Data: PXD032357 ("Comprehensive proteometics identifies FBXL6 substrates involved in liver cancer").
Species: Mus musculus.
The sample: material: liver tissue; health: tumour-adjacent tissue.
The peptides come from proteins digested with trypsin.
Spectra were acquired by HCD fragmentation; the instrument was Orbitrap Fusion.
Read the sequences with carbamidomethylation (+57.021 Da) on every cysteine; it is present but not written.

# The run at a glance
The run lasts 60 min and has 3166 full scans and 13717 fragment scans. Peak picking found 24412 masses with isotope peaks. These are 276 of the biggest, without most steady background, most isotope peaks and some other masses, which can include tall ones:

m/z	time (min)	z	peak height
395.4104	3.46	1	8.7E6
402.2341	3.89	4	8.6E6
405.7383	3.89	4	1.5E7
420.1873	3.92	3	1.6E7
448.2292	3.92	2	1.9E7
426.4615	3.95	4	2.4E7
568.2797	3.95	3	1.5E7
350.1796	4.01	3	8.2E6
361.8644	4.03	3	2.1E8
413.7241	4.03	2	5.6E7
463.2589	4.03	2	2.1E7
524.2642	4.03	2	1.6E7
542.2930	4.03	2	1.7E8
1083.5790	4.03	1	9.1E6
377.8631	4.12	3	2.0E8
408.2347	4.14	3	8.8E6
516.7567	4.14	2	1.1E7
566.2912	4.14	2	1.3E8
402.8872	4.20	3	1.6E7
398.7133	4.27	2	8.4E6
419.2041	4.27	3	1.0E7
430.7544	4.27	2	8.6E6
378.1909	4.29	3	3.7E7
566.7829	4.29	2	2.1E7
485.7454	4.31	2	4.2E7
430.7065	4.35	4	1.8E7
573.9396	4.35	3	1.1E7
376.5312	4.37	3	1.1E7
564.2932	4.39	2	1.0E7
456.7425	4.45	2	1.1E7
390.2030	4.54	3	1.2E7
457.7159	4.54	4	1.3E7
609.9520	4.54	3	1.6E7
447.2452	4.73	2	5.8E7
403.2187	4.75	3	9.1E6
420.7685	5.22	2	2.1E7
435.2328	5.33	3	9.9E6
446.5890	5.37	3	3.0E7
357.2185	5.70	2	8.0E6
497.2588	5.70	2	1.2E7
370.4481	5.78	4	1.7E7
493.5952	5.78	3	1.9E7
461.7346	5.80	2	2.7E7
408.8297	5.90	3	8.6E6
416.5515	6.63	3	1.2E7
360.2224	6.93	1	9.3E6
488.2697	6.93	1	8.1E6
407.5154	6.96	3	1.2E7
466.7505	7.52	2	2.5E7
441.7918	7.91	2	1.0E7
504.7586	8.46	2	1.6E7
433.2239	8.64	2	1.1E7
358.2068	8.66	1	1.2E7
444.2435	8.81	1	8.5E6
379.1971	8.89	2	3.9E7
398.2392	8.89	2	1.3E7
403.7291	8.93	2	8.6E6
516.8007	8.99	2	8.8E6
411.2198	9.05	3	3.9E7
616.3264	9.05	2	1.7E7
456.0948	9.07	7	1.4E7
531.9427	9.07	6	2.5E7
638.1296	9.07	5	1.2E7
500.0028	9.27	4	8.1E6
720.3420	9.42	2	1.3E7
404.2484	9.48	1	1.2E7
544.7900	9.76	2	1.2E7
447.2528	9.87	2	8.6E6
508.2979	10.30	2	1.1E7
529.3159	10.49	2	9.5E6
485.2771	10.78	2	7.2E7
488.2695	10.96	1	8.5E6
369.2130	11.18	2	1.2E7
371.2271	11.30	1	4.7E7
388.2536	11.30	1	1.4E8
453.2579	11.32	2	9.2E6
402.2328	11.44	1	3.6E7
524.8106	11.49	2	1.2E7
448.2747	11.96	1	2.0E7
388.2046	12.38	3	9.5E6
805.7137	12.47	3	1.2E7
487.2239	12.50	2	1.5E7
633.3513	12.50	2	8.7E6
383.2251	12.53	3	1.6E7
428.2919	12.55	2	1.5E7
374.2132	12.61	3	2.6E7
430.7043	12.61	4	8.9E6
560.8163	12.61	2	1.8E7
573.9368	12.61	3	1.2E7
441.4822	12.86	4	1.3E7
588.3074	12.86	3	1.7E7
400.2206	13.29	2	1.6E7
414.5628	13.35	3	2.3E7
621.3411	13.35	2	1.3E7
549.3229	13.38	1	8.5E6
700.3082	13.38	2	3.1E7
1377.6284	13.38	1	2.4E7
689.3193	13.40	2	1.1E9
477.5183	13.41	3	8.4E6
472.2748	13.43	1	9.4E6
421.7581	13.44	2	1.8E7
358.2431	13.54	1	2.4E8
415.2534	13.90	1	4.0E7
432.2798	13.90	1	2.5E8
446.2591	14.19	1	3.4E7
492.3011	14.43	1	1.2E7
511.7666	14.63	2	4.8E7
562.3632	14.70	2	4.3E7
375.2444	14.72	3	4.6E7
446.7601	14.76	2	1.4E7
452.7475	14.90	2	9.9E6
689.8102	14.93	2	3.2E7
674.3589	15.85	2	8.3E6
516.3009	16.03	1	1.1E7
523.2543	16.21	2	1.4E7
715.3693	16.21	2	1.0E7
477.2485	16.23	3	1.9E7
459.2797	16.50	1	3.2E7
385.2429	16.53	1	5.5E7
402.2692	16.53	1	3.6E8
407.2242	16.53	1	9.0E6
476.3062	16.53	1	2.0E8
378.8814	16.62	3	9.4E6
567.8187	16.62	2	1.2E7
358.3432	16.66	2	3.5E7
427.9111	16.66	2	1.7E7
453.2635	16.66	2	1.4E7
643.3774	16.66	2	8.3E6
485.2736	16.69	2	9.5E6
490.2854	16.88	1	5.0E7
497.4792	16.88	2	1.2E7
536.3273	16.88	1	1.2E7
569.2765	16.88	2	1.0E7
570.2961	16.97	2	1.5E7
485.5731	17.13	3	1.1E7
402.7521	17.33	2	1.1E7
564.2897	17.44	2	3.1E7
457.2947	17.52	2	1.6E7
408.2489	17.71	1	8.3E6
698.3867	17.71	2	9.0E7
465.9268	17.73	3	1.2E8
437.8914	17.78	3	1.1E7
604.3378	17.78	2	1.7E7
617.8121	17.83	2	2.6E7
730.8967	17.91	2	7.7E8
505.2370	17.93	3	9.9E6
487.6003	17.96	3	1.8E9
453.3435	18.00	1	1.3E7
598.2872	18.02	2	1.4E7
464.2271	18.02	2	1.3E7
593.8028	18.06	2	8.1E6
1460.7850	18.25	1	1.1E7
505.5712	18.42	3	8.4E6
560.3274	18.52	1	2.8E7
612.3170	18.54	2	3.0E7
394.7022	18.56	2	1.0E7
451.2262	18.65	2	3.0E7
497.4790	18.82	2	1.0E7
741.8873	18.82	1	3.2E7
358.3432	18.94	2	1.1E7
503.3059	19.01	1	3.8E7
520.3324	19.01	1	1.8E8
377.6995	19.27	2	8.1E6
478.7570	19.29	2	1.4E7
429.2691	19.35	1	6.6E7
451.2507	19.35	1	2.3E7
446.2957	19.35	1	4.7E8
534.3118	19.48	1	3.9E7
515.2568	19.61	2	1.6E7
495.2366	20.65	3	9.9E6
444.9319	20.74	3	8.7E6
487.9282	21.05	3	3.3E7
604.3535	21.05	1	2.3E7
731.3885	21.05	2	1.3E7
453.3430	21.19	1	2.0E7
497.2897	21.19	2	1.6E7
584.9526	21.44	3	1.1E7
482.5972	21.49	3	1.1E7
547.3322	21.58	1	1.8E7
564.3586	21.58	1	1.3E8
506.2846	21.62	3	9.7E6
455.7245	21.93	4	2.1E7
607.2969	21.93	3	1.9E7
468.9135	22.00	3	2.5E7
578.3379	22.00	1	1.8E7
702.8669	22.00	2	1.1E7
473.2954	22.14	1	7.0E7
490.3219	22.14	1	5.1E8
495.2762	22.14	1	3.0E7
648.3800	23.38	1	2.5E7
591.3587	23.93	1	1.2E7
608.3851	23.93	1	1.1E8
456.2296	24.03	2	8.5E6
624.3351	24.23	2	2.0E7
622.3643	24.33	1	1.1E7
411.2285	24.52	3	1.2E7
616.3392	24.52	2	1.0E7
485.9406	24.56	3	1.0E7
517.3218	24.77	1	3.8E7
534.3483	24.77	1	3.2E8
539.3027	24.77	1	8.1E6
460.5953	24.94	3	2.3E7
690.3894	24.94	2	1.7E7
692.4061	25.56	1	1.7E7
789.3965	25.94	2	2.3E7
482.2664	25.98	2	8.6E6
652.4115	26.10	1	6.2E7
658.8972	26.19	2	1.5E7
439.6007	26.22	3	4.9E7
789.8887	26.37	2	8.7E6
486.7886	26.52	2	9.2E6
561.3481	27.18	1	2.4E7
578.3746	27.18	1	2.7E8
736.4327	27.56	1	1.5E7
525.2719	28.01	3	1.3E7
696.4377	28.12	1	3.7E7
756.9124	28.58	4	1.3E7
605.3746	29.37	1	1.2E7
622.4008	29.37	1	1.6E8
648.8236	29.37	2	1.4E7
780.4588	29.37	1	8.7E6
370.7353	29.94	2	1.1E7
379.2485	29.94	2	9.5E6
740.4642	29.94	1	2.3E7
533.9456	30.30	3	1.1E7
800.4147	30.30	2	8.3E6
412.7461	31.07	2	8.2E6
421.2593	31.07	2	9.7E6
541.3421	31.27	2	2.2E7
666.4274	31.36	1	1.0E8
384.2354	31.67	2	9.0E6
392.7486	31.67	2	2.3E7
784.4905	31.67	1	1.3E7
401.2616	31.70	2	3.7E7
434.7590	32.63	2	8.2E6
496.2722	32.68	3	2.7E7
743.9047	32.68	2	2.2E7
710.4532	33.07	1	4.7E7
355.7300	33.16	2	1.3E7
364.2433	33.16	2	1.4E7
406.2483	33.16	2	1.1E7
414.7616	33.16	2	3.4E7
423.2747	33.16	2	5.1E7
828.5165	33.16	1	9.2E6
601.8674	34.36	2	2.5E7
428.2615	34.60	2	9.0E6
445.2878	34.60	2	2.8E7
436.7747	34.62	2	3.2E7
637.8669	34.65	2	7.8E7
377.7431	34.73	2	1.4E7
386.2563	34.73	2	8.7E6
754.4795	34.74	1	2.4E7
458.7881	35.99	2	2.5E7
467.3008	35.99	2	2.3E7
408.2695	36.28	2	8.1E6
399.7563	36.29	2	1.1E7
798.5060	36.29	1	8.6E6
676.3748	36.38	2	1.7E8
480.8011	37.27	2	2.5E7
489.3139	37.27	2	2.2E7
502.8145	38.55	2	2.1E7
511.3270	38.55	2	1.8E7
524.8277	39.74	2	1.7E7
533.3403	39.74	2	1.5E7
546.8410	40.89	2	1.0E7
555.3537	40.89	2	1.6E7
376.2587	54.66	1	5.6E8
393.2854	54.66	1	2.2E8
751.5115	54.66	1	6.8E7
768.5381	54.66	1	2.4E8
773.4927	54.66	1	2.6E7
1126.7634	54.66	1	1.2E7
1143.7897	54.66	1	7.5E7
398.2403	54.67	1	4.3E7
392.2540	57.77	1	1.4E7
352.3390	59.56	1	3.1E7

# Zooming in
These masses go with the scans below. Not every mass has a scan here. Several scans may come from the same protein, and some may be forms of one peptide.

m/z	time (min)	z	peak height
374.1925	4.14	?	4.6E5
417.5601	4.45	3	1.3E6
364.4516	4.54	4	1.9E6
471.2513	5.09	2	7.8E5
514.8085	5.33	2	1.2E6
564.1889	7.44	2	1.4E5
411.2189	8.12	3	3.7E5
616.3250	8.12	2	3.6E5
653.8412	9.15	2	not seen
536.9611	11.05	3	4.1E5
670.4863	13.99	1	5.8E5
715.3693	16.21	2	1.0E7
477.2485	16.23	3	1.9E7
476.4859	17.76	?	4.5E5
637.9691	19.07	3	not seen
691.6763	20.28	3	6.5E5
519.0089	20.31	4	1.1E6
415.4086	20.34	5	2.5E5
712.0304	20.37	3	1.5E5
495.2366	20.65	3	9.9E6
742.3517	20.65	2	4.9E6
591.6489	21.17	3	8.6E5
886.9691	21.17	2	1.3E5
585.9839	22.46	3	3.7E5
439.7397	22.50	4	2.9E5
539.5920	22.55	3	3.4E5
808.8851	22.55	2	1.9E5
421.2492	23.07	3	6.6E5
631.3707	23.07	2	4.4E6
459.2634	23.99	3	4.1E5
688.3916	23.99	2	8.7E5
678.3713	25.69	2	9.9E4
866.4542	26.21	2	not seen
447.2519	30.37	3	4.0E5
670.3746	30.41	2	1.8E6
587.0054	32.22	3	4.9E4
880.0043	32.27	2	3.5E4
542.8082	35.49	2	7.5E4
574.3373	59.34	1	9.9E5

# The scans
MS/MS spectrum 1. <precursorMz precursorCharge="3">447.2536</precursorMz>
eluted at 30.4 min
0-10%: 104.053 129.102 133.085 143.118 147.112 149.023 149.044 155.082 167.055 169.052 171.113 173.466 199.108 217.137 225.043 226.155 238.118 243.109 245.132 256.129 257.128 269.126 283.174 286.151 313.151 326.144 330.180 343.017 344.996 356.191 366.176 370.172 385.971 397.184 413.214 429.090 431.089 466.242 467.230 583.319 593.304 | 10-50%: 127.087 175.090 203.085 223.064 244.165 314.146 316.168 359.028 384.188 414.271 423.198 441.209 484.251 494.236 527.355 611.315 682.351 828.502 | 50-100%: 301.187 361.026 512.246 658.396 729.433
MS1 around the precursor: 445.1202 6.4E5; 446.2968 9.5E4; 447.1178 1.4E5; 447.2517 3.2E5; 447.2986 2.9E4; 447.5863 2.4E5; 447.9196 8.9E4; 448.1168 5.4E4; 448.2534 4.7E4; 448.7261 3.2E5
Possible identities:
- PTGGAGAVAMLIGPK (prob. 0.99)
Fragment ions: {"imm(M)": 104.053, "internal GP-28": 127.087, "y1-18": 129.102, "y1": 147.112, "internal GP": 155.082, "a2": 171.113, "internal AM-28": 175.090, "b2": 199.108, "internal AM": 203.085, "internal ML-28": 217.137, "y2-18": 226.155, "b3-18": 238.118, "internal GGAG": 243.109, "y2": 244.165, "internal ML": 245.132, "b3": 256.129, "y3-18": 283.174, "y3": 301.187, "b4": 313.151, "internal AML": 316.168, "a5": 356.191, "b5-18": 366.176, "b5": 384.188, "a6": 413.214, "y4": 414.271, "b6-18": 423.198, "b6": 441.209, "a7": 484.251, "b7-18": 494.236, "b7": 512.246, "y5": 527.355, "a8": 583.319, "b8-18": 593.304, "b8": 611.315, "y6": 658.396, "b9": 682.351, "y7": 729.433, "y8": 828.502}

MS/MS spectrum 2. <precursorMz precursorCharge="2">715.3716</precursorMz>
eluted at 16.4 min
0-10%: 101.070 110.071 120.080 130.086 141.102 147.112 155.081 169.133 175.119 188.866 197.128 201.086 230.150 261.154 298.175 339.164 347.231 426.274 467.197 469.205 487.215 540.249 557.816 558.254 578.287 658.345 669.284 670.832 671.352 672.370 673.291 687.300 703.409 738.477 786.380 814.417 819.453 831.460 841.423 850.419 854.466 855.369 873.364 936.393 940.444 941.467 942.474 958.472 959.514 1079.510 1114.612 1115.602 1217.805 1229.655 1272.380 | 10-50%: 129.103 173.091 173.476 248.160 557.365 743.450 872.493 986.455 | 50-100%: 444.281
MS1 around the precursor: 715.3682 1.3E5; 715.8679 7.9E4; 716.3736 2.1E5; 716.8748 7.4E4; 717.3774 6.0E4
Possible identities:
- AEDK(gg)EWIPVTK (prob. 0.99)
Fragment ions: {"y1-18": 129.103, "y1-17": 130.086, "y1": 147.112, "internal PV-28": 169.133, "a2": 173.091, "internal PV": 197.128, "b2": 201.086, "y2-18": 230.150, "y2": 248.160, "internal PVT": 298.175, "y3": 347.231, "y4-18": 426.274, "y4": 444.281, "internal EDK(gg)-18": 469.205, "internal EDK(gg)": 487.215, "b4-18": 540.249, "y5": 557.365, "y8^2+": 557.816, "b4": 558.254, "b5-18": 669.284, "internal K(gg)EWI": 671.352, "internal DK(gg)EW": 673.291, "b5": 687.300, "y6": 743.450, "y7-18": 854.466, "b6-18": 855.369, "y7": 872.493, "b6": 873.364, "b7": 986.455, "y8": 1114.612, "y9": 1229.655}

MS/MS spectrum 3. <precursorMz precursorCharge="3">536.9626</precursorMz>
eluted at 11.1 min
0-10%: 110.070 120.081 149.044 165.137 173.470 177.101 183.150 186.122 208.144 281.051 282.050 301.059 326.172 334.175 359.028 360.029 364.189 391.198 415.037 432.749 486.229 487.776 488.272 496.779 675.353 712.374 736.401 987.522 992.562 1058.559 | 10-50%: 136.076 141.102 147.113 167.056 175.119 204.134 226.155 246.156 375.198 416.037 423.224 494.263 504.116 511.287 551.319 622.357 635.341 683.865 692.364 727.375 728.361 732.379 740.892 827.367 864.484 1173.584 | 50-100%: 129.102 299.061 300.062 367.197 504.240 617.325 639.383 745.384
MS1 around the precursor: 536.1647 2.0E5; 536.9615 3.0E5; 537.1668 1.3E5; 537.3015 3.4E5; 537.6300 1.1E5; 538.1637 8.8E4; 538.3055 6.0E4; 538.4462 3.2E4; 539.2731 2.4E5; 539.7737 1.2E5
Possible identities:
- KPPLDAK(gg)QIEEAR (prob. 0.99)
Fragment ions: {"y1": 175.119, "b2-18": 208.144, "b2": 226.155, "y2": 246.156, "internal PLD": 326.172, "y6-18^2+": 364.189, "y3": 375.198, "internal PPLD": 423.224, "b7^2+": 432.749, "y4-18": 486.229, "b8-18^2+": 487.776, "y7^2+": 494.263, "b8^2+": 496.779, "y4": 504.240, "b5": 551.319, "y5": 617.325, "b6": 622.357, "y11^2+": 692.364, "y6-18": 727.375, "y6-17": 728.361, "y12-17^2+": 732.379, "internal PPLDAK(gg)": 736.401, "y12^2+": 740.892, "y6": 745.384, "y7": 987.522, "y8": 1058.559, "y9": 1173.584}

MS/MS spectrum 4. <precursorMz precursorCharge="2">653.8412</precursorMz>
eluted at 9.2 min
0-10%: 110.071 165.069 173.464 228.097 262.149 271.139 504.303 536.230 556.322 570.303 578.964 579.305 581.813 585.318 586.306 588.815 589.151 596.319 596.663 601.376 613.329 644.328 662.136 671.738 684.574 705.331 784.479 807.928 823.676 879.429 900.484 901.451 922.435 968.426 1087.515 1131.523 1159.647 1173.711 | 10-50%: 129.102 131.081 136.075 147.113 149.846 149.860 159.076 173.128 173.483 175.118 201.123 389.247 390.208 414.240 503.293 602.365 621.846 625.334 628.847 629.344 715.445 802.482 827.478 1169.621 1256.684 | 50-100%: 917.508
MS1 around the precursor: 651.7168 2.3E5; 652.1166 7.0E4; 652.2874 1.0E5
Possible identities:
- M(ox)K(gg)DSLVLQSR (prob. 0.99)
Fragment ions: {"y1": 175.118, "y2": 262.149, "y3": 390.208, "y4": 503.293, "y5": 602.365, "prec-64^2+": 621.846, "b5": 705.331, "y6": 715.445, "y7-18": 784.479, "y7": 802.482, "y8-17": 900.484, "y8": 917.508, "y9": 1159.647}

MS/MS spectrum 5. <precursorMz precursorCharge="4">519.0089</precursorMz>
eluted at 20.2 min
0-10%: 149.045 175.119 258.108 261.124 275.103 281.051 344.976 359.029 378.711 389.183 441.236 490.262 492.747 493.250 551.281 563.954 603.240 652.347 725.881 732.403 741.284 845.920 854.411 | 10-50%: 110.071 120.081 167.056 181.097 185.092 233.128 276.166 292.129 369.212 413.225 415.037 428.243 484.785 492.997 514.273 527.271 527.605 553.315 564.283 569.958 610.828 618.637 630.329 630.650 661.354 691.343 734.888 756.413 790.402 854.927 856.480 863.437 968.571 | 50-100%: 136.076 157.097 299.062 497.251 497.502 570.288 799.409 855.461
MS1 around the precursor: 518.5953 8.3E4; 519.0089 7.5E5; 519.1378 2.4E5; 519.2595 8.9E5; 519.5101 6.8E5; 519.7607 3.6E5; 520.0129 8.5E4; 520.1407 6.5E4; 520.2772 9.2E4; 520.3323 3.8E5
Possible identities:
- SPYQEFTDHLVK(gg)THTR (prob. 0.99)
Fragment ions: {"imm(H)": 110.071, "imm(F)": 120.081, "imm(Y)": 136.076, "a2": 157.097, "y1": 175.119, "b2": 185.092, "internal PY-28": 233.128, "internal QE": 258.108, "internal PY": 261.124, "y2": 276.166, "internal YQ": 292.129, "y8^3+": 369.212, "y5^2+": 378.711, "internal PYQ": 389.183, "y3": 413.225, "y6^2+": 428.243, "y10^3+": 441.236, "y7^2+": 484.785, "y11^3+": 490.262, "y4-17": 497.251, "y4": 514.273, "y8^2+": 553.315, "y9^2+": 610.828, "y10-18^2+": 652.347, "y10^2+": 661.354, "y11-18^2+": 725.881, "y11^2+": 734.888, "y5": 756.413, "y12-18^2+": 790.402, "y12^2+": 799.409, "y13-17^2+": 854.927, "y13^2+": 863.437, "y7": 968.571}

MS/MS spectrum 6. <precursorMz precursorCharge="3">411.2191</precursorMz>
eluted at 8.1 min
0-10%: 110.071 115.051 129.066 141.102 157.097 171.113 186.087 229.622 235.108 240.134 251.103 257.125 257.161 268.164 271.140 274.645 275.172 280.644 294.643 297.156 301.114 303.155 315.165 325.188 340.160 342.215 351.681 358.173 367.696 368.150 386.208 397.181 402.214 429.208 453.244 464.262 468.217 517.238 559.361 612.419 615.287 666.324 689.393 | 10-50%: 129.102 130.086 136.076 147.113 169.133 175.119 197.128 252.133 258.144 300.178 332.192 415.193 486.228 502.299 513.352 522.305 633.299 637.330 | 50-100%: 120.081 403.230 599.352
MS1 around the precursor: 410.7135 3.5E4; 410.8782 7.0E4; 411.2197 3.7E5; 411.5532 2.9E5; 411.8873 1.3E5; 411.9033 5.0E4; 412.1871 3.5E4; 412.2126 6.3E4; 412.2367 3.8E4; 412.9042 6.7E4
Possible identities:
- GK(gg)DAFPVAGQK (prob. 0.99)
Fragment ions: {"imm(F)": 120.081, "internal AG": 129.066, "y1-18": 129.102, "y1-17": 130.086, "y1": 147.113, "internal PV-28": 169.133, "internal VA": 171.113, "internal GQ": 186.087, "internal PV": 197.128, "b4-17^2+": 235.108, "internal AGQ": 257.125, "y2-18": 257.161, "y2-17": 258.144, "internal PVA": 268.164, "y2": 275.172, "y6^2+": 300.178, "y3-17": 315.165, "internal PVAG": 325.188, "y3": 332.192, "internal K(gg)D": 358.173, "b3-18": 397.181, "y4": 403.230, "b3": 415.193, "internal K(gg)DA": 429.208, "internal PVAGQ": 453.244, "b4-18": 468.217, "b4": 486.228, "y5": 502.299, "y6": 599.352, "b5-18": 615.287, "b5": 633.299}

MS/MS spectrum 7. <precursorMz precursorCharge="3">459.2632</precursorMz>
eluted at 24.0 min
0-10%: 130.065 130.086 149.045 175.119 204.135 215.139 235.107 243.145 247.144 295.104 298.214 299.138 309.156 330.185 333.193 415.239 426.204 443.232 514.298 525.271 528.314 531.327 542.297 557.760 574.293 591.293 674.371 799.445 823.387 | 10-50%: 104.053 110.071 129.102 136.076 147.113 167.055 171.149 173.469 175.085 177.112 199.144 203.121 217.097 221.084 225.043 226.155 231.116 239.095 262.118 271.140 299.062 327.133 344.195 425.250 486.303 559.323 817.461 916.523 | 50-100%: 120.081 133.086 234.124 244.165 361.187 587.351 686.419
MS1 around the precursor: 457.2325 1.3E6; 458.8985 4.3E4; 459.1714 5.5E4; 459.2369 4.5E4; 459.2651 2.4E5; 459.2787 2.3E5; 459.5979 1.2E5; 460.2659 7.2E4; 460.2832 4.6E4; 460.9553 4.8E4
Possible identities:
- NFVVVMVTK(gg)PK (prob. 0.99)
Fragment ions: {"imm(M)": 104.053, "imm(F)": 120.081, "y1-18": 129.102, "y1-17": 130.086, "y1": 147.113, "internal VV-28": 171.149, "internal VV": 199.144, "internal VM-28": 203.121, "y2-18": 226.155, "internal VM": 231.116, "a2": 234.124, "y2": 244.165, "internal FV": 247.144, "b2": 262.118, "internal VVV": 298.214, "internal VVM": 330.185, "a3": 333.193, "internal TK(gg)": 344.195, "b3": 361.187, "b4-17": 443.232, "y3": 486.303, "a5": 531.327, "b5-17": 542.297, "b5": 559.323, "y4": 587.351, "y5": 686.419, "y6-18": 799.445, "y6": 817.461, "y7": 916.523}

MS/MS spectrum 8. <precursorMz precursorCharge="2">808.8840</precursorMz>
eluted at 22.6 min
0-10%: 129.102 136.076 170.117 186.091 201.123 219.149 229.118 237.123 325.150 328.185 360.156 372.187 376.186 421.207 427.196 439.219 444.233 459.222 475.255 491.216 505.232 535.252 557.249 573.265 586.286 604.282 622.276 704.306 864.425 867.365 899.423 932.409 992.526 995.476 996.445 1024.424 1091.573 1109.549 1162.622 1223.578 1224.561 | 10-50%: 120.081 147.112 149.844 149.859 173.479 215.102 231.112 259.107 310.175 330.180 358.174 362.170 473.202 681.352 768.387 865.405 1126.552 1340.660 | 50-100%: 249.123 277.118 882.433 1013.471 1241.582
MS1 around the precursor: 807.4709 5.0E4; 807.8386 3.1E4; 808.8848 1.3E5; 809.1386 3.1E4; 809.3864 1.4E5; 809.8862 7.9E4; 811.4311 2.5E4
Possible identities:
- EFVDLMNSK(gg)EYK (prob. 0.99)
Fragment ions: {"imm(F)": 120.081, "y1-18": 129.102, "imm(Y)": 136.076, "y1": 147.112, "internal DL-28": 201.123, "internal VD": 215.102, "internal DL": 229.118, "a2": 249.123, "b2-18": 259.107, "b2": 277.118, "y2": 310.175, "internal VDL": 328.185, "b3-18": 358.174, "internal DLM": 360.156, "internal FVD": 362.170, "internal K(gg)E": 372.187, "b3": 376.186, "y3-18": 421.207, "y3": 439.219, "internal SK(gg)E": 459.222, "b4-18": 473.202, "internal FVDL": 475.255, "b4": 491.216, "internal K(gg)EY": 535.252, "internal NSK(gg)E": 573.265, "b5-18": 586.286, "y4": 681.352, "y5": 768.387, "y6-18": 864.425, "y6-17": 865.405, "y6": 882.433, "y7-17": 996.445, "y7": 1013.471, "y8": 1126.552, "y9-18": 1223.578, "y9-17": 1224.561, "y9": 1241.582, "y10": 1340.660}

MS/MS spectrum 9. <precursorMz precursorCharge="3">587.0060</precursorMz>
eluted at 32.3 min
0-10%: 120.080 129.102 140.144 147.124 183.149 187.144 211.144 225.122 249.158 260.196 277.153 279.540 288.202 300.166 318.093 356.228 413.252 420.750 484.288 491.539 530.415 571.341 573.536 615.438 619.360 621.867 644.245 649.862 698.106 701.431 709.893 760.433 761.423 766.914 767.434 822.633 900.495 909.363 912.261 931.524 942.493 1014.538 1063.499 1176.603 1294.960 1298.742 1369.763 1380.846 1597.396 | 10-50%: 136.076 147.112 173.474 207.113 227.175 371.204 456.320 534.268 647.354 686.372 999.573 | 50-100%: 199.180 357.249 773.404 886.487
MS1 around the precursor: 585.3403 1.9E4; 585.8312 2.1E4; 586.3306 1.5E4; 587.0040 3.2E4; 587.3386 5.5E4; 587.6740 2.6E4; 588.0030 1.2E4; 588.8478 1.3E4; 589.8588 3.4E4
Possible identities:
- LIYAGK(gg)ILSDDVPIK (prob. 0.99)
Fragment ions: {"y1-18": 129.102, "imm(Y)": 136.076, "y1": 147.112, "internal PI-28": 183.149, "a2": 199.180, "internal PI": 211.144, "b2": 227.175, "internal IY-28": 249.158, "y2": 260.196, "internal IY": 277.153, "internal GK(gg)": 300.166, "internal SDD": 318.093, "internal K(gg)I": 356.228, "y3": 357.249, "internal AGK(gg)": 371.204, "internal GK(gg)I": 413.252, "y4": 456.320, "internal AGK(gg)I": 484.288, "internal YAGK(gg)": 534.268, "y5": 571.341, "y11^2+": 649.862, "y6": 686.372, "b6": 760.433, "y13^2+": 766.914, "y7": 773.404, "y8": 886.487, "y9": 999.573, "y11": 1298.742, "y12": 1369.763}

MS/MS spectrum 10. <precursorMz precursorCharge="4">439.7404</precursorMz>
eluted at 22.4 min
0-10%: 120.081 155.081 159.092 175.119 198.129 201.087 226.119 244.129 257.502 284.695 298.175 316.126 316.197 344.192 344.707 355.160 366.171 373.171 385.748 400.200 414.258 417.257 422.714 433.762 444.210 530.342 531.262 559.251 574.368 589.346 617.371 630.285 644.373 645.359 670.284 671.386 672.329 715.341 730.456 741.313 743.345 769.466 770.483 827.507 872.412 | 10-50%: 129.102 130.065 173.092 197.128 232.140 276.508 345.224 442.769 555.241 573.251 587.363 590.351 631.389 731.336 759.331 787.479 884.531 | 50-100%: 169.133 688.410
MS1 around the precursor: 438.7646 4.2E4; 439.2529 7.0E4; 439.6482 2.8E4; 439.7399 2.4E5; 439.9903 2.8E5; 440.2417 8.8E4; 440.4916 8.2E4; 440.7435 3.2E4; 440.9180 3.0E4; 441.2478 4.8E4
Possible identities:
- AEDKEWIPVTK(gg)LGR (prob. 0.99)
Fragment ions: {"imm(W)": 159.092, "internal PV-28": 169.133, "a2": 173.092, "y1": 175.119, "internal PV": 197.128, "b2": 201.087, "y2": 232.140, "internal DK": 244.129, "internal PVT": 298.175, "internal EW": 316.126, "internal TK(gg)-28": 316.197, "internal TK(gg)": 344.192, "y5^2+": 344.707, "y3": 345.224, "internal EDK-18": 355.160, "internal EDK": 373.171, "y7-18^2+": 433.762, "y7^2+": 442.769, "b4": 444.210, "b5-18": 555.241, "internal DKEW": 559.251, "b5": 573.251, "y4": 587.363, "y5-17": 671.386, "y5": 688.410, "a6": 731.336, "b6-18": 741.313, "b6": 759.331, "y6-18": 769.466, "y6": 787.479, "b7": 872.412, "y7": 884.531}

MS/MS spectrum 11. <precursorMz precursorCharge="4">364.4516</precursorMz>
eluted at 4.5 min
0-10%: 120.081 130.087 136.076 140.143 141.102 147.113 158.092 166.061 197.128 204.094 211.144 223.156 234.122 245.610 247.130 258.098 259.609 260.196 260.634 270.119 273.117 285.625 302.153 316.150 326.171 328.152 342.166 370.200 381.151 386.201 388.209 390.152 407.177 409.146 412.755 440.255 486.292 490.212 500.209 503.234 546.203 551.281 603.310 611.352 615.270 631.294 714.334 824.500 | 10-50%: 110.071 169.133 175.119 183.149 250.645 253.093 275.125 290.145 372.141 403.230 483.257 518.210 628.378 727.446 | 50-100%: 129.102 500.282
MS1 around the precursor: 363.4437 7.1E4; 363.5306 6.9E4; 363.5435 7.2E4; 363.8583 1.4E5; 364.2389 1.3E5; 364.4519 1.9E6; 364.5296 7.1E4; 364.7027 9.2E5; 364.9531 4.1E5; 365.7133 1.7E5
Possible identities:
- IHHDQPVKPLDR (prob. 0.99)
Fragment ions: {"imm(H)": 110.071, "y1-17": 158.092, "internal PV-28": 169.133, "y1": 175.119, "internal PL-28": 183.149, "internal PV": 197.128, "internal PL": 211.144, "a2": 223.156, "internal HH-28": 247.130, "y4^2+": 250.645, "internal HD": 253.093, "y2-17": 273.117, "internal HH": 275.125, "y2": 290.145, "b5^2+": 316.150, "internal PLD": 326.171, "b3-18": 370.200, "internal HDQ": 381.151, "y3-17": 386.201, "b3": 388.209, "internal HHD": 390.152, "y3": 403.230, "y7^2+": 412.755, "y4-17": 483.257, "y4": 500.282, "b4": 503.234, "internal HHDQ": 518.210, "y5-17": 611.352, "y5": 628.378, "b5": 631.294, "y6": 727.446, "y7": 824.500}

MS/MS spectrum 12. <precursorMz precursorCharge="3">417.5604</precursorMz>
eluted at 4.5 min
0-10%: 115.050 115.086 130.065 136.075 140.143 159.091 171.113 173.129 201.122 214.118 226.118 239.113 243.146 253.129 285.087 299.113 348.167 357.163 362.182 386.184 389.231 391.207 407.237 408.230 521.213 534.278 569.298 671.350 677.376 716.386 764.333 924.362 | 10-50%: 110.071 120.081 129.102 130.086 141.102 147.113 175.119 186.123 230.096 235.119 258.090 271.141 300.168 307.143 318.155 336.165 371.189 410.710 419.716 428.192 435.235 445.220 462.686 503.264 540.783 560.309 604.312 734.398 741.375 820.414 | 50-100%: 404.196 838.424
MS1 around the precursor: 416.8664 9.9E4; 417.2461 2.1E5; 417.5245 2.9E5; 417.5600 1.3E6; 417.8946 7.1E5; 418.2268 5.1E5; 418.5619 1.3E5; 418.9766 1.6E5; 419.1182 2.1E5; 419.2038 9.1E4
Possible identities:
- IGK(gg)PHTVPCK (prob. 0.99)
Fragment ions: {"imm(H)": 110.071, "y1-18": 129.102, "y1-17": 130.086, "y1": 147.113, "b2": 171.113, "internal TV-28": 173.129, "internal TV": 201.122, "internal PC-28": 230.096, "internal PH": 235.119, "internal HT": 239.113, "internal PC": 258.090, "internal GK(gg)": 300.168, "y2": 307.143, "internal PHT-18": 318.155, "internal PHT": 336.165, "y6-18^2+": 362.182, "y6^2+": 371.189, "y3-18": 386.184, "y3": 404.196, "y7-18^2+": 410.710, "y7^2+": 419.716, "internal PHTV": 435.235, "y4": 503.264, "internal GK(gg)PH": 534.278, "y8^2+": 540.783, "y9^2+": 569.298, "y5": 604.312, "y6": 741.375, "y7-18": 820.414, "y7": 838.424}

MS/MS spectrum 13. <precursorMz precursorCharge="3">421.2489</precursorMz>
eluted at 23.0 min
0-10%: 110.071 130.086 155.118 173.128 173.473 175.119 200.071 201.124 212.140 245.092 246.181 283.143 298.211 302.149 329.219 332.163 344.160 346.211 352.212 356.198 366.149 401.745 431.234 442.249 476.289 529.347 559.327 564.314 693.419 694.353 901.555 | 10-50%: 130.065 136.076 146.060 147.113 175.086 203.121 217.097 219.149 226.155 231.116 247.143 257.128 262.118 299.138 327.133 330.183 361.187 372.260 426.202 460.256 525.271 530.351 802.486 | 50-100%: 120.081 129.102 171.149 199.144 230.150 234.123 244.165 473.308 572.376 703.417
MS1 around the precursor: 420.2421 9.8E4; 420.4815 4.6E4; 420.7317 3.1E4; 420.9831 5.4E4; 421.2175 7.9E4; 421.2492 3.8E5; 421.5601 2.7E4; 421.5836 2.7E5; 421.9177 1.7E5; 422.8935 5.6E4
Against scan 7, this peptide measures about 114.04 Da lighter. Shared peaks include scan 7's b2, b3, b5, y1 and y2. Moved by the same mass: that scan's y3 to 372.260, y4 to 473.308, y5 to 572.376, y6 to 703.417, y7 to 802.486.
Possible identities:
- NFVVVMVTKPK (prob. 0.99)
Fragment ions: {"imm(F)": 120.081, "y1-18": 129.102, "y1-17": 130.086, "y1": 147.113, "internal VV-28": 171.149, "internal VT-28": 173.128, "internal VV": 199.144, "internal VT": 201.124, "internal VM-28": 203.121, "internal TK-18": 212.140, "internal FV-28": 219.149, "y2-18": 226.155, "internal TK": 230.150, "internal VM": 231.116, "a2": 234.123, "y2": 244.165, "b2-17": 245.092, "internal FV": 247.143, "b2": 262.118, "internal VVV": 298.211, "internal VTK": 329.219, "internal VVM": 330.183, "internal MVT": 332.163, "b3-17": 344.160, "internal FVV": 346.211, "y6^2+": 352.212, "b3": 361.187, "y3": 372.260, "y7^2+": 401.745, "internal VMVT": 431.234, "b4-18": 442.249, "b4": 460.256, "y4": 473.308, "b5": 559.327, "y5": 572.376, "y6": 703.417, "y7": 802.486, "y8": 901.555}

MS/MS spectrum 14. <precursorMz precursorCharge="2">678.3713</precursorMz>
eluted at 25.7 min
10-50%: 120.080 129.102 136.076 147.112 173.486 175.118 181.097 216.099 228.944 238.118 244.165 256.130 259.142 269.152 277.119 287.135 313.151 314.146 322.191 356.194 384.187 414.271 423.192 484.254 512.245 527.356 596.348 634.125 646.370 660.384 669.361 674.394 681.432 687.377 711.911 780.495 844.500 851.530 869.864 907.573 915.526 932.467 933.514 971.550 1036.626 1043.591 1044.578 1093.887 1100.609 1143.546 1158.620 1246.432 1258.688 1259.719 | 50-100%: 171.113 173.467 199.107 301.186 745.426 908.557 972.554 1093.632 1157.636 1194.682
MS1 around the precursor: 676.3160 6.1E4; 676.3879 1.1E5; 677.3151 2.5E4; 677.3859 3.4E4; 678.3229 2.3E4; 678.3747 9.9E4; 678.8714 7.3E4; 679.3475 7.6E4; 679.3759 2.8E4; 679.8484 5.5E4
Relative to scan 1, the neutral mass is about 15.99 Da heavier. The peaks in common include that scan's b4, b5, b7, y1, y2, y3, y4 and y5. Moved by the same mass: that scan's y6 to 674.394, y7 to 745.426, y8 to 844.500.
Possible identities:
- PTGGAGAVAM(ox)LIGPK (prob. 0.99)
Fragment ions: {"y1-18": 129.102, "y1": 147.112, "a2": 171.113, "b2-18": 181.097, "b2": 199.107, "internal TGG": 216.099, "b3-18": 238.118, "y2": 244.165, "b3": 256.130, "internal TGGA": 287.135, "y3": 301.186, "b4": 313.151, "a5": 356.194, "b5": 384.187, "y4": 414.271, "a7": 484.254, "b7": 512.245, "y5": 527.356, "prec-64^2+": 646.370, "prec-18^2+": 669.361, "y6": 674.394, "y7-64": 681.432, "y7": 745.426, "y8-64": 780.495, "y8": 844.500, "y9-64": 851.530, "y10-64": 908.557, "y9": 915.526, "y10": 972.554, "y11": 1043.591, "y13-64": 1093.632, "y12": 1100.609, "y13": 1157.636, "y14-64": 1194.682, "y14": 1258.688}

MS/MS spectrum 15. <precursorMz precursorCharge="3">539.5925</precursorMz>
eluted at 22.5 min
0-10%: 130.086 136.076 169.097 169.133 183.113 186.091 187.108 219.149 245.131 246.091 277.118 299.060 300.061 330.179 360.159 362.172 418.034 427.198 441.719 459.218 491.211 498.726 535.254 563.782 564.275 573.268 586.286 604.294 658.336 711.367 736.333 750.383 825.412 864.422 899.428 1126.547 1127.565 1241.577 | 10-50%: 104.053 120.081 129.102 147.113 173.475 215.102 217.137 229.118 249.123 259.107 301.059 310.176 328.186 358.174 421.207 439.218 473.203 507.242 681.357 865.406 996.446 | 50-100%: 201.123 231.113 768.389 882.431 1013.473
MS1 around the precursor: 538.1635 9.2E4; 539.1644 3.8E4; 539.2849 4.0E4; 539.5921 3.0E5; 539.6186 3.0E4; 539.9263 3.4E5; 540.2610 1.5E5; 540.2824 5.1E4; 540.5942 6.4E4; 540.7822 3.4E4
The same neutral mass as scan 8, at another charge and at about the same time. Recurring here: that scan's y2, y3, y4, y5, y6, y7, y8 and y9.
Possible identities:
- EFVDLMNSK(gg)EYK (prob. 0.99)
Fragment ions: {"imm(M)": 104.053, "imm(F)": 120.081, "y1-18": 129.102, "y1-17": 130.086, "imm(Y)": 136.076, "y1": 147.113, "internal VD-28": 187.108, "internal DL-28": 201.123, "internal VD": 215.102, "internal LM-28": 217.137, "internal DL": 229.118, "internal LM": 245.131, "internal MN": 246.091, "a2": 249.123, "b2-18": 259.107, "b2": 277.118, "y2": 310.176, "internal VDL": 328.186, "internal SK(gg)": 330.179, "b3-18": 358.174, "internal DLM": 360.159, "internal FVD": 362.172, "y3-18": 421.207, "y3": 439.218, "y6^2+": 441.719, "internal SK(gg)E": 459.218, "b4-18": 473.203, "b4": 491.211, "y7-17^2+": 498.726, "y7^2+": 507.242, "internal K(gg)EY": 535.254, "y8^2+": 563.782, "b5-18": 586.286, "b5": 604.294, "y4": 681.357, "y5-18": 750.383, "y5": 768.389, "y6-18": 864.422, "y6-17": 865.406, "y6": 882.431, "y7-17": 996.446, "y7": 1013.473, "y8": 1126.547, "y9": 1241.577}

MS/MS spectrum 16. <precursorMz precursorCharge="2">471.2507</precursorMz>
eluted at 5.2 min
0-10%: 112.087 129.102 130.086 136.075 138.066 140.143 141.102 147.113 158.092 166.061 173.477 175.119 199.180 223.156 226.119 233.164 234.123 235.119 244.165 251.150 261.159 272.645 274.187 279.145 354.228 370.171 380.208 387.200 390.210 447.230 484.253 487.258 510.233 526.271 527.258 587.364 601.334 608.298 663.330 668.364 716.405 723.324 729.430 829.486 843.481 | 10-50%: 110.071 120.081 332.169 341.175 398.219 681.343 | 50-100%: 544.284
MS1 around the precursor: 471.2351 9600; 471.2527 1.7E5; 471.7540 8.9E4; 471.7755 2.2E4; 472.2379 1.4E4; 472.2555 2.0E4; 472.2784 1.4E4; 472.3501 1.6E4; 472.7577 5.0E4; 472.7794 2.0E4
Possible identities:
- FLHPGSQR (prob. 0.99)
Fragment ions: {"imm(H)": 110.071, "imm(R-17)": 112.087, "imm(F)": 120.081, "y1-17": 158.092, "y1": 175.119, "internal LH-28": 223.156, "a2": 233.164, "internal HP": 235.119, "internal LH": 251.150, "b2": 261.159, "y5^2+": 272.645, "y6-18^2+": 332.169, "y6^2+": 341.175, "internal PGSQ": 370.171, "b3-18": 380.208, "y3": 390.210, "b3": 398.219, "y4": 447.230, "y5-18": 526.271, "y5-17": 527.258, "y5": 544.284, "y6-18": 663.330, "y6": 681.343}

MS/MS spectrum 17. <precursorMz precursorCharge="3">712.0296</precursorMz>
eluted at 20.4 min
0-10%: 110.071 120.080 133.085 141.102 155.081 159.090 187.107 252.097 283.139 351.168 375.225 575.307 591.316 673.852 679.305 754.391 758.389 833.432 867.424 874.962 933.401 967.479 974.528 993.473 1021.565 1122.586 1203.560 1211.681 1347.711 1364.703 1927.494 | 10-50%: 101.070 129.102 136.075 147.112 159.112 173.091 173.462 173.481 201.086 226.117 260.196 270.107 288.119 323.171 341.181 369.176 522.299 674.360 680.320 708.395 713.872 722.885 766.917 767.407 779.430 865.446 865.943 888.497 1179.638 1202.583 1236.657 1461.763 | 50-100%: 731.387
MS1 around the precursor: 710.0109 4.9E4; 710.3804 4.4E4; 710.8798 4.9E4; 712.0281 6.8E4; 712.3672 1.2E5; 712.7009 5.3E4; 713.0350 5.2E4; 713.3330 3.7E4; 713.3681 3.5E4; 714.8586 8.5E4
Possible identities:
- EASVQSAPQGGTK(gg)ASVFDLK (prob. 0.99)
Fragment ions: {"imm(Q)": 101.070, "imm(F)": 120.080, "y1-18": 129.102, "y1": 147.112, "internal SV-28": 159.112, "a2": 173.091, "internal SV": 187.107, "b2": 201.086, "internal PQ": 226.117, "y2": 260.196, "b3-18": 270.107, "internal PQG": 283.139, "b3": 288.119, "b4-18": 369.176, "y3": 375.225, "y4": 522.299, "y12-18^2+": 673.852, "y12-18^2+ isotope": 674.360, "y6": 708.395, "y13-17^2+": 722.885, "y13^2+": 731.387, "y14-17^2+": 758.389, "y14^2+": 766.917, "y7": 779.430, "y16-18^2+": 865.446, "y16-17^2+": 865.943, "y8": 1021.565, "y10": 1179.638, "y11": 1236.657, "y12": 1364.703, "y13": 1461.763}

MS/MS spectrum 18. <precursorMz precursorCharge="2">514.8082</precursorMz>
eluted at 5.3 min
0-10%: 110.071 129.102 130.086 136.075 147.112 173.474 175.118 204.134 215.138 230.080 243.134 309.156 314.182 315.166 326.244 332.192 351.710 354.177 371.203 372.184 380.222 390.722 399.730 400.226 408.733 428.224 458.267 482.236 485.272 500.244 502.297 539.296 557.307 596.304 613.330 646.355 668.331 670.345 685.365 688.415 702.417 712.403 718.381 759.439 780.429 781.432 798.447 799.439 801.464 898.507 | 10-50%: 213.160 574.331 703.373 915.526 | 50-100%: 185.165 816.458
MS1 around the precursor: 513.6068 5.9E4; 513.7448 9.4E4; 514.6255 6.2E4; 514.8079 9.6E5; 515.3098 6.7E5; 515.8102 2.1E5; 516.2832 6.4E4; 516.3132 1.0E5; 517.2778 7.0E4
Possible identities:
- IVIEK(gg)QGK (prob. 0.99)
Fragment ions: {"y1-18": 129.102, "y1-17": 130.086, "y1": 147.112, "a2": 185.165, "y2": 204.134, "b2": 213.160, "internal IE-28": 215.138, "internal IE": 243.134, "y3-18": 314.182, "y3-17": 315.166, "b3": 326.244, "y3": 332.192, "internal K(gg)Q": 371.203, "y6-18^2+": 399.730, "y6^2+": 408.733, "internal K(gg)QG": 428.224, "y7^2+": 458.267, "internal EK(gg)Q-18": 482.236, "internal IEK(gg)": 485.272, "internal EK(gg)Q": 500.244, "y4-17": 557.307, "y4": 574.331, "internal IEK(gg)Q": 613.330, "y5-18": 685.365, "y5": 703.373, "y6-18": 798.447, "y6": 816.458, "y7-17": 898.507, "y7": 915.526}

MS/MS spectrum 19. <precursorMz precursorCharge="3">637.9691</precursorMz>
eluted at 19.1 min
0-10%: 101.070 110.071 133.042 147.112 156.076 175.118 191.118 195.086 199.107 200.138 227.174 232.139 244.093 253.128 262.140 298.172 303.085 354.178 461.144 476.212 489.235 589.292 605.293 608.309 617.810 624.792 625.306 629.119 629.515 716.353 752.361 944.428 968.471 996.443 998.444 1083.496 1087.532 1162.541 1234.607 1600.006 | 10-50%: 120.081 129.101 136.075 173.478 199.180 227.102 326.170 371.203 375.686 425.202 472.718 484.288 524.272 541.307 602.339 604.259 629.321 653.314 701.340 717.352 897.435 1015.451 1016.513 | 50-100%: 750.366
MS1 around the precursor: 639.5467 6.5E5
Possible identities:
- K(gg)QLGCQDAFPEVYDK (prob. 0.99)
Fragment ions: {"imm(Q)": 101.070, "imm(F)": 120.081, "y1-18": 129.101, "imm(C(cam))": 133.042, "imm(Y)": 136.075, "y1": 147.112, "internal PE-28": 199.107, "internal PE": 227.102, "internal QD": 244.093, "y2": 262.140, "internal PEV": 326.170, "b2-17": 354.178, "b2": 371.203, "y6^2+": 375.686, "y3": 425.202, "internal GCQD": 461.144, "b7^2+": 472.718, "b3": 484.288, "internal PEVY": 489.235, "y4": 524.272, "b4": 541.307, "internal PEVYD": 604.259, "y5": 653.314, "b5": 701.340, "y6": 750.366, "y7": 897.435, "b7": 944.428, "y8": 968.471, "b8-17": 998.444, "b8": 1015.451, "y9": 1083.496, "b9": 1162.541}

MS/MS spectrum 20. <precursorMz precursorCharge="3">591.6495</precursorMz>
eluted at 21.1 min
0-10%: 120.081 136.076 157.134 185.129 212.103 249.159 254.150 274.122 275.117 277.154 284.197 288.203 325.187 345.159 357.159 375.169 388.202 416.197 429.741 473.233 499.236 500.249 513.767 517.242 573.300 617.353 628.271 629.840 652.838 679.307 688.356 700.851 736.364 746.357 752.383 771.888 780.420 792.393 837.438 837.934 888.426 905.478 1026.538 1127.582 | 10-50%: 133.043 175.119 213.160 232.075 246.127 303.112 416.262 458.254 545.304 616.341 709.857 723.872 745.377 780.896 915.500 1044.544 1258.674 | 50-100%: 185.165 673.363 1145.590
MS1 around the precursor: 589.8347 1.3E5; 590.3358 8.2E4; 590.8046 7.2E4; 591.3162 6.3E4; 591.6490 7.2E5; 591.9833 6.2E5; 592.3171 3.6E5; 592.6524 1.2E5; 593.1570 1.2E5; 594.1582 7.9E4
Possible identities:
- VLAACLTEK(gg)GAEQLR (prob. 0.99)
Fragment ions: {"imm(C(cam))": 133.043, "internal LA-28": 157.134, "y1": 175.119, "internal LA": 185.129, "a2": 185.165, "b2": 213.160, "internal AC": 232.075, "internal CL-28": 246.127, "internal CL": 274.122, "b3": 284.197, "y2": 288.203, "internal AAC": 303.112, "internal ACL": 345.159, "internal CLT-18": 357.159, "internal CLT": 375.169, "internal LAAC": 416.197, "y3": 416.262, "y7^2+": 458.254, "internal TEK(gg)": 473.233, "internal EK(gg)GA": 500.249, "y8-18^2+": 513.767, "y4": 545.304, "y9^2+": 573.300, "y5": 616.341, "y10^2+": 629.840, "y6": 673.363, "y11-18^2+": 700.851, "y11^2+": 709.857, "y12-18^2+": 736.364, "y12^2+": 745.377, "y13-18^2+": 771.888, "y13^2+": 780.896, "y14^2+": 837.438, "y14^2+ isotope": 837.934, "y7": 915.500, "y8-18": 1026.538, "y8": 1044.544, "y9-18": 1127.582, "y9": 1145.590, "y10": 1258.674}

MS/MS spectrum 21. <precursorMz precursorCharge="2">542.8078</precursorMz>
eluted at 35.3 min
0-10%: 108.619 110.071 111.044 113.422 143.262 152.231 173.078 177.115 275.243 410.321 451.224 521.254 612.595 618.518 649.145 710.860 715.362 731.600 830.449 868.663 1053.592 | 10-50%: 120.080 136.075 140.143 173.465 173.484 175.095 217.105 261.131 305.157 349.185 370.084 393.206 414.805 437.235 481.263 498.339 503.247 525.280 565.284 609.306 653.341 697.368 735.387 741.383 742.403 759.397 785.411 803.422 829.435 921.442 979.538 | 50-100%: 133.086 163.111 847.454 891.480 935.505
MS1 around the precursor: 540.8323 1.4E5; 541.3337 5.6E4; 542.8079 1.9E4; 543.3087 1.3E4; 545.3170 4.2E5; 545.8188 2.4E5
Possible identities: no reliable match

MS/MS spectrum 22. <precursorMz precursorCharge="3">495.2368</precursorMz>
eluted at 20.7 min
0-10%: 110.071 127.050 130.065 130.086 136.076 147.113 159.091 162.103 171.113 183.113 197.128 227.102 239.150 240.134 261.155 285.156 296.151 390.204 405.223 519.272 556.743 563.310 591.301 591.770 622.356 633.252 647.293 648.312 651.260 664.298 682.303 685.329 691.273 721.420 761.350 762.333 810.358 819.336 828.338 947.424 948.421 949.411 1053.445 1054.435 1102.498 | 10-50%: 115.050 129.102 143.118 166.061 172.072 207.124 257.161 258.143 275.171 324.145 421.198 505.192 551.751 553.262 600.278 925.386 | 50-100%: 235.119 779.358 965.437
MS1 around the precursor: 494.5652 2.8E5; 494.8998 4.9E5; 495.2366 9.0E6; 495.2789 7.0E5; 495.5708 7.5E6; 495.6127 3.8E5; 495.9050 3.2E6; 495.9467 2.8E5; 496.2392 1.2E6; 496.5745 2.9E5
Possible identities:
- GGGLPHWPEYDQK (prob. 0.99)
Fragment ions: {"imm(H)": 110.071, "b2": 115.050, "y1-18": 129.102, "y1-17": 130.086, "imm(Y)": 136.076, "internal GL-28": 143.118, "y1": 147.113, "imm(W)": 159.091, "internal GL": 171.113, "b3": 172.072, "internal PH-28": 207.124, "internal PE": 227.102, "internal PH": 235.119, "y2-18": 257.161, "y2-17": 258.143, "y2": 275.171, "b4": 285.156, "internal HW-28": 296.151, "internal HW": 324.145, "internal GLPH": 405.223, "internal PHW": 421.198, "internal PEYD": 505.192, "b6": 519.272, "y8^2+": 551.751, "y4": 553.262, "y9-17^2+": 591.770, "y9^2+": 600.278, "internal PEYDQ": 633.252, "internal PHWPE": 647.293, "y10-17^2+": 648.312, "y5-18": 664.298, "y5": 682.303, "y11^2+": 685.329, "y6-18": 761.350, "y6-17": 762.333, "y6": 779.358, "internal PHWPEY": 810.358, "y7-18": 947.424, "y7": 965.437, "y8": 1102.498}

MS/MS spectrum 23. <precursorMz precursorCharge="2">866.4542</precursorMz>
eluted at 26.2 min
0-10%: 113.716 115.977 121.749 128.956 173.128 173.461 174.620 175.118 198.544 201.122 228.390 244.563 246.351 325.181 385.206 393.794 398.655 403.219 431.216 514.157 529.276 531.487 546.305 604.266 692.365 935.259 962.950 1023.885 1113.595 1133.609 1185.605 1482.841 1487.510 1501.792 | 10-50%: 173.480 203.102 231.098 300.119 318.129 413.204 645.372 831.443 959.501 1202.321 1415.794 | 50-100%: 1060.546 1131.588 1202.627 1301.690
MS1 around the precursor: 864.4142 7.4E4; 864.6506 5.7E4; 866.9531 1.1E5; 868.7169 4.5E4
Possible identities:
- TESIVAATQWVK(gg)ER (prob. 0.99)
Fragment ions: {"internal SI-28": 173.128, "y1": 175.118, "internal SI": 201.122, "a2": 203.102, "b2": 231.098, "b3-18": 300.119, "b3": 318.129, "a4": 403.219, "b4-18": 413.204, "b4": 431.216, "y3-17": 529.276, "y3": 546.305, "y4": 645.372, "y5": 831.443, "y6": 959.501, "y7": 1060.546, "y8-18": 1113.595, "y8": 1131.588, "y9-17": 1185.605, "y9": 1202.627, "y10": 1301.690, "y12": 1501.792}

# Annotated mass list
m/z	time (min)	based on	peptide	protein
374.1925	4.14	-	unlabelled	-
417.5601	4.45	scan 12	IGK(gg)PHTVPCK	Rps2
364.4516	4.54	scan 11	IHHDQPVKPLDR	Ugt2b34 (or a close relative)
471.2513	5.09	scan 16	FLHPGSQR	Gsta2
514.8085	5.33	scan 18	IVIEK(gg)QGK	Ap2m1
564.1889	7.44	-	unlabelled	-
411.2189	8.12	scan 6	GK(gg)DAFPVAGQK	Rad23b
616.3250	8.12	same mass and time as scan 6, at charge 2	GK(gg)DAFPVAGQK	Rad23b
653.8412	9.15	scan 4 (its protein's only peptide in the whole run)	M(ox)K(gg)DSLVLQSR	Ciao1 (rests on one peptide)
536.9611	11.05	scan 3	KPPLDAK(gg)QIEEAR	Gsta2
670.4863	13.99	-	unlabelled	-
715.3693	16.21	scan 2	AEDK(gg)EWIPVTK	Rps2
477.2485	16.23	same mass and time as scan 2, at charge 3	AEDK(gg)EWIPVTK	Rps2
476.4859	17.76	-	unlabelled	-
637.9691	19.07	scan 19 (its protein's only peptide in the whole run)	K(gg)QLGCQDAFPEVYDK	Dhcr24 (rests on one peptide)
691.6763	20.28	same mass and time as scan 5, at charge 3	SPYQEFTDHLVK(gg)THTR	Rps2
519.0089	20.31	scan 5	SPYQEFTDHLVK(gg)THTR	Rps2
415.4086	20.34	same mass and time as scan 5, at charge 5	SPYQEFTDHLVK(gg)THTR	Rps2
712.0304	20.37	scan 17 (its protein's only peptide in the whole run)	EASVQSAPQGGTK(gg)ASVFDLK	Slc67a1 (rests on one peptide)
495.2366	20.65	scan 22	GGGLPHWPEYDQK	Ces1d
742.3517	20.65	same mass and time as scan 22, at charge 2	GGGLPHWPEYDQK	Ces1d
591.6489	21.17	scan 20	VLAACLTEK(gg)GAEQLR	Rdh7
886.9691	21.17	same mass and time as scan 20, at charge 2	VLAACLTEK(gg)GAEQLR	Rdh7
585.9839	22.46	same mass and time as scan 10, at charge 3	AEDKEWIPVTK(gg)LGR	Rps2
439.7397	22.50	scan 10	AEDKEWIPVTK(gg)LGR	Rps2
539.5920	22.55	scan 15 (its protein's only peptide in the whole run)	EFVDLMNSK(gg)EYK	Bbox1 (rests on one peptide)
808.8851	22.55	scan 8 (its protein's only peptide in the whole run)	EFVDLMNSK(gg)EYK	Bbox1 (rests on one peptide)
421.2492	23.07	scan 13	NFVVVMVTKPK	Rad23b
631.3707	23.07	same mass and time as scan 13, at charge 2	NFVVVMVTKPK	Rad23b
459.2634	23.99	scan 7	NFVVVMVTK(gg)PK	Rad23b
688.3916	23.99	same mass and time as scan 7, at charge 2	NFVVVMVTK(gg)PK	Rad23b
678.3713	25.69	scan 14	PTGGAGAVAM(ox)LIGPK	Hmgcs2
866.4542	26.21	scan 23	TESIVAATQWVK(gg)ER	Rdh7 (or a close relative)
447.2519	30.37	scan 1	PTGGAGAVAMLIGPK	Hmgcs2
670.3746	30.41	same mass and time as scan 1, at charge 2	PTGGAGAVAMLIGPK	Hmgcs2
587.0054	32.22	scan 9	LIYAGK(gg)ILSDDVPIK	Rad23a
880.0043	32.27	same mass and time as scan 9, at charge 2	LIYAGK(gg)ILSDDVPIK	Rad23a
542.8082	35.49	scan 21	unlabelled	-
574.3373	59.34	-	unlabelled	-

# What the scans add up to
- Scans 2, 5, 10 and 12: 4 peptides of Small ribosomal subunit protein uS5 (Rps2, P25444). These scans cover residues 55-68, 174-183 and 264-279 of its 293 residues.
- Scans 3 and 16: 2 peptides of Glutathione S-transferase A2 (Gsta2, P10648). These scans cover residues 197-217 of its 222 residues.
- Scans 6, 7 and 13: 2 peptides of UV excision repair protein RAD23 homolog B (Rad23b, P54728). These scans cover residues 35-45 and 68-78 of its 416 residues.
- Scans 20 and 23: 2 peptides of Retinol dehydrogenase 7 (Rdh7, O88451). These scans cover residues 56-70 and 87-100 of its 316 residues. 1 of the peptides could also come from a close relative.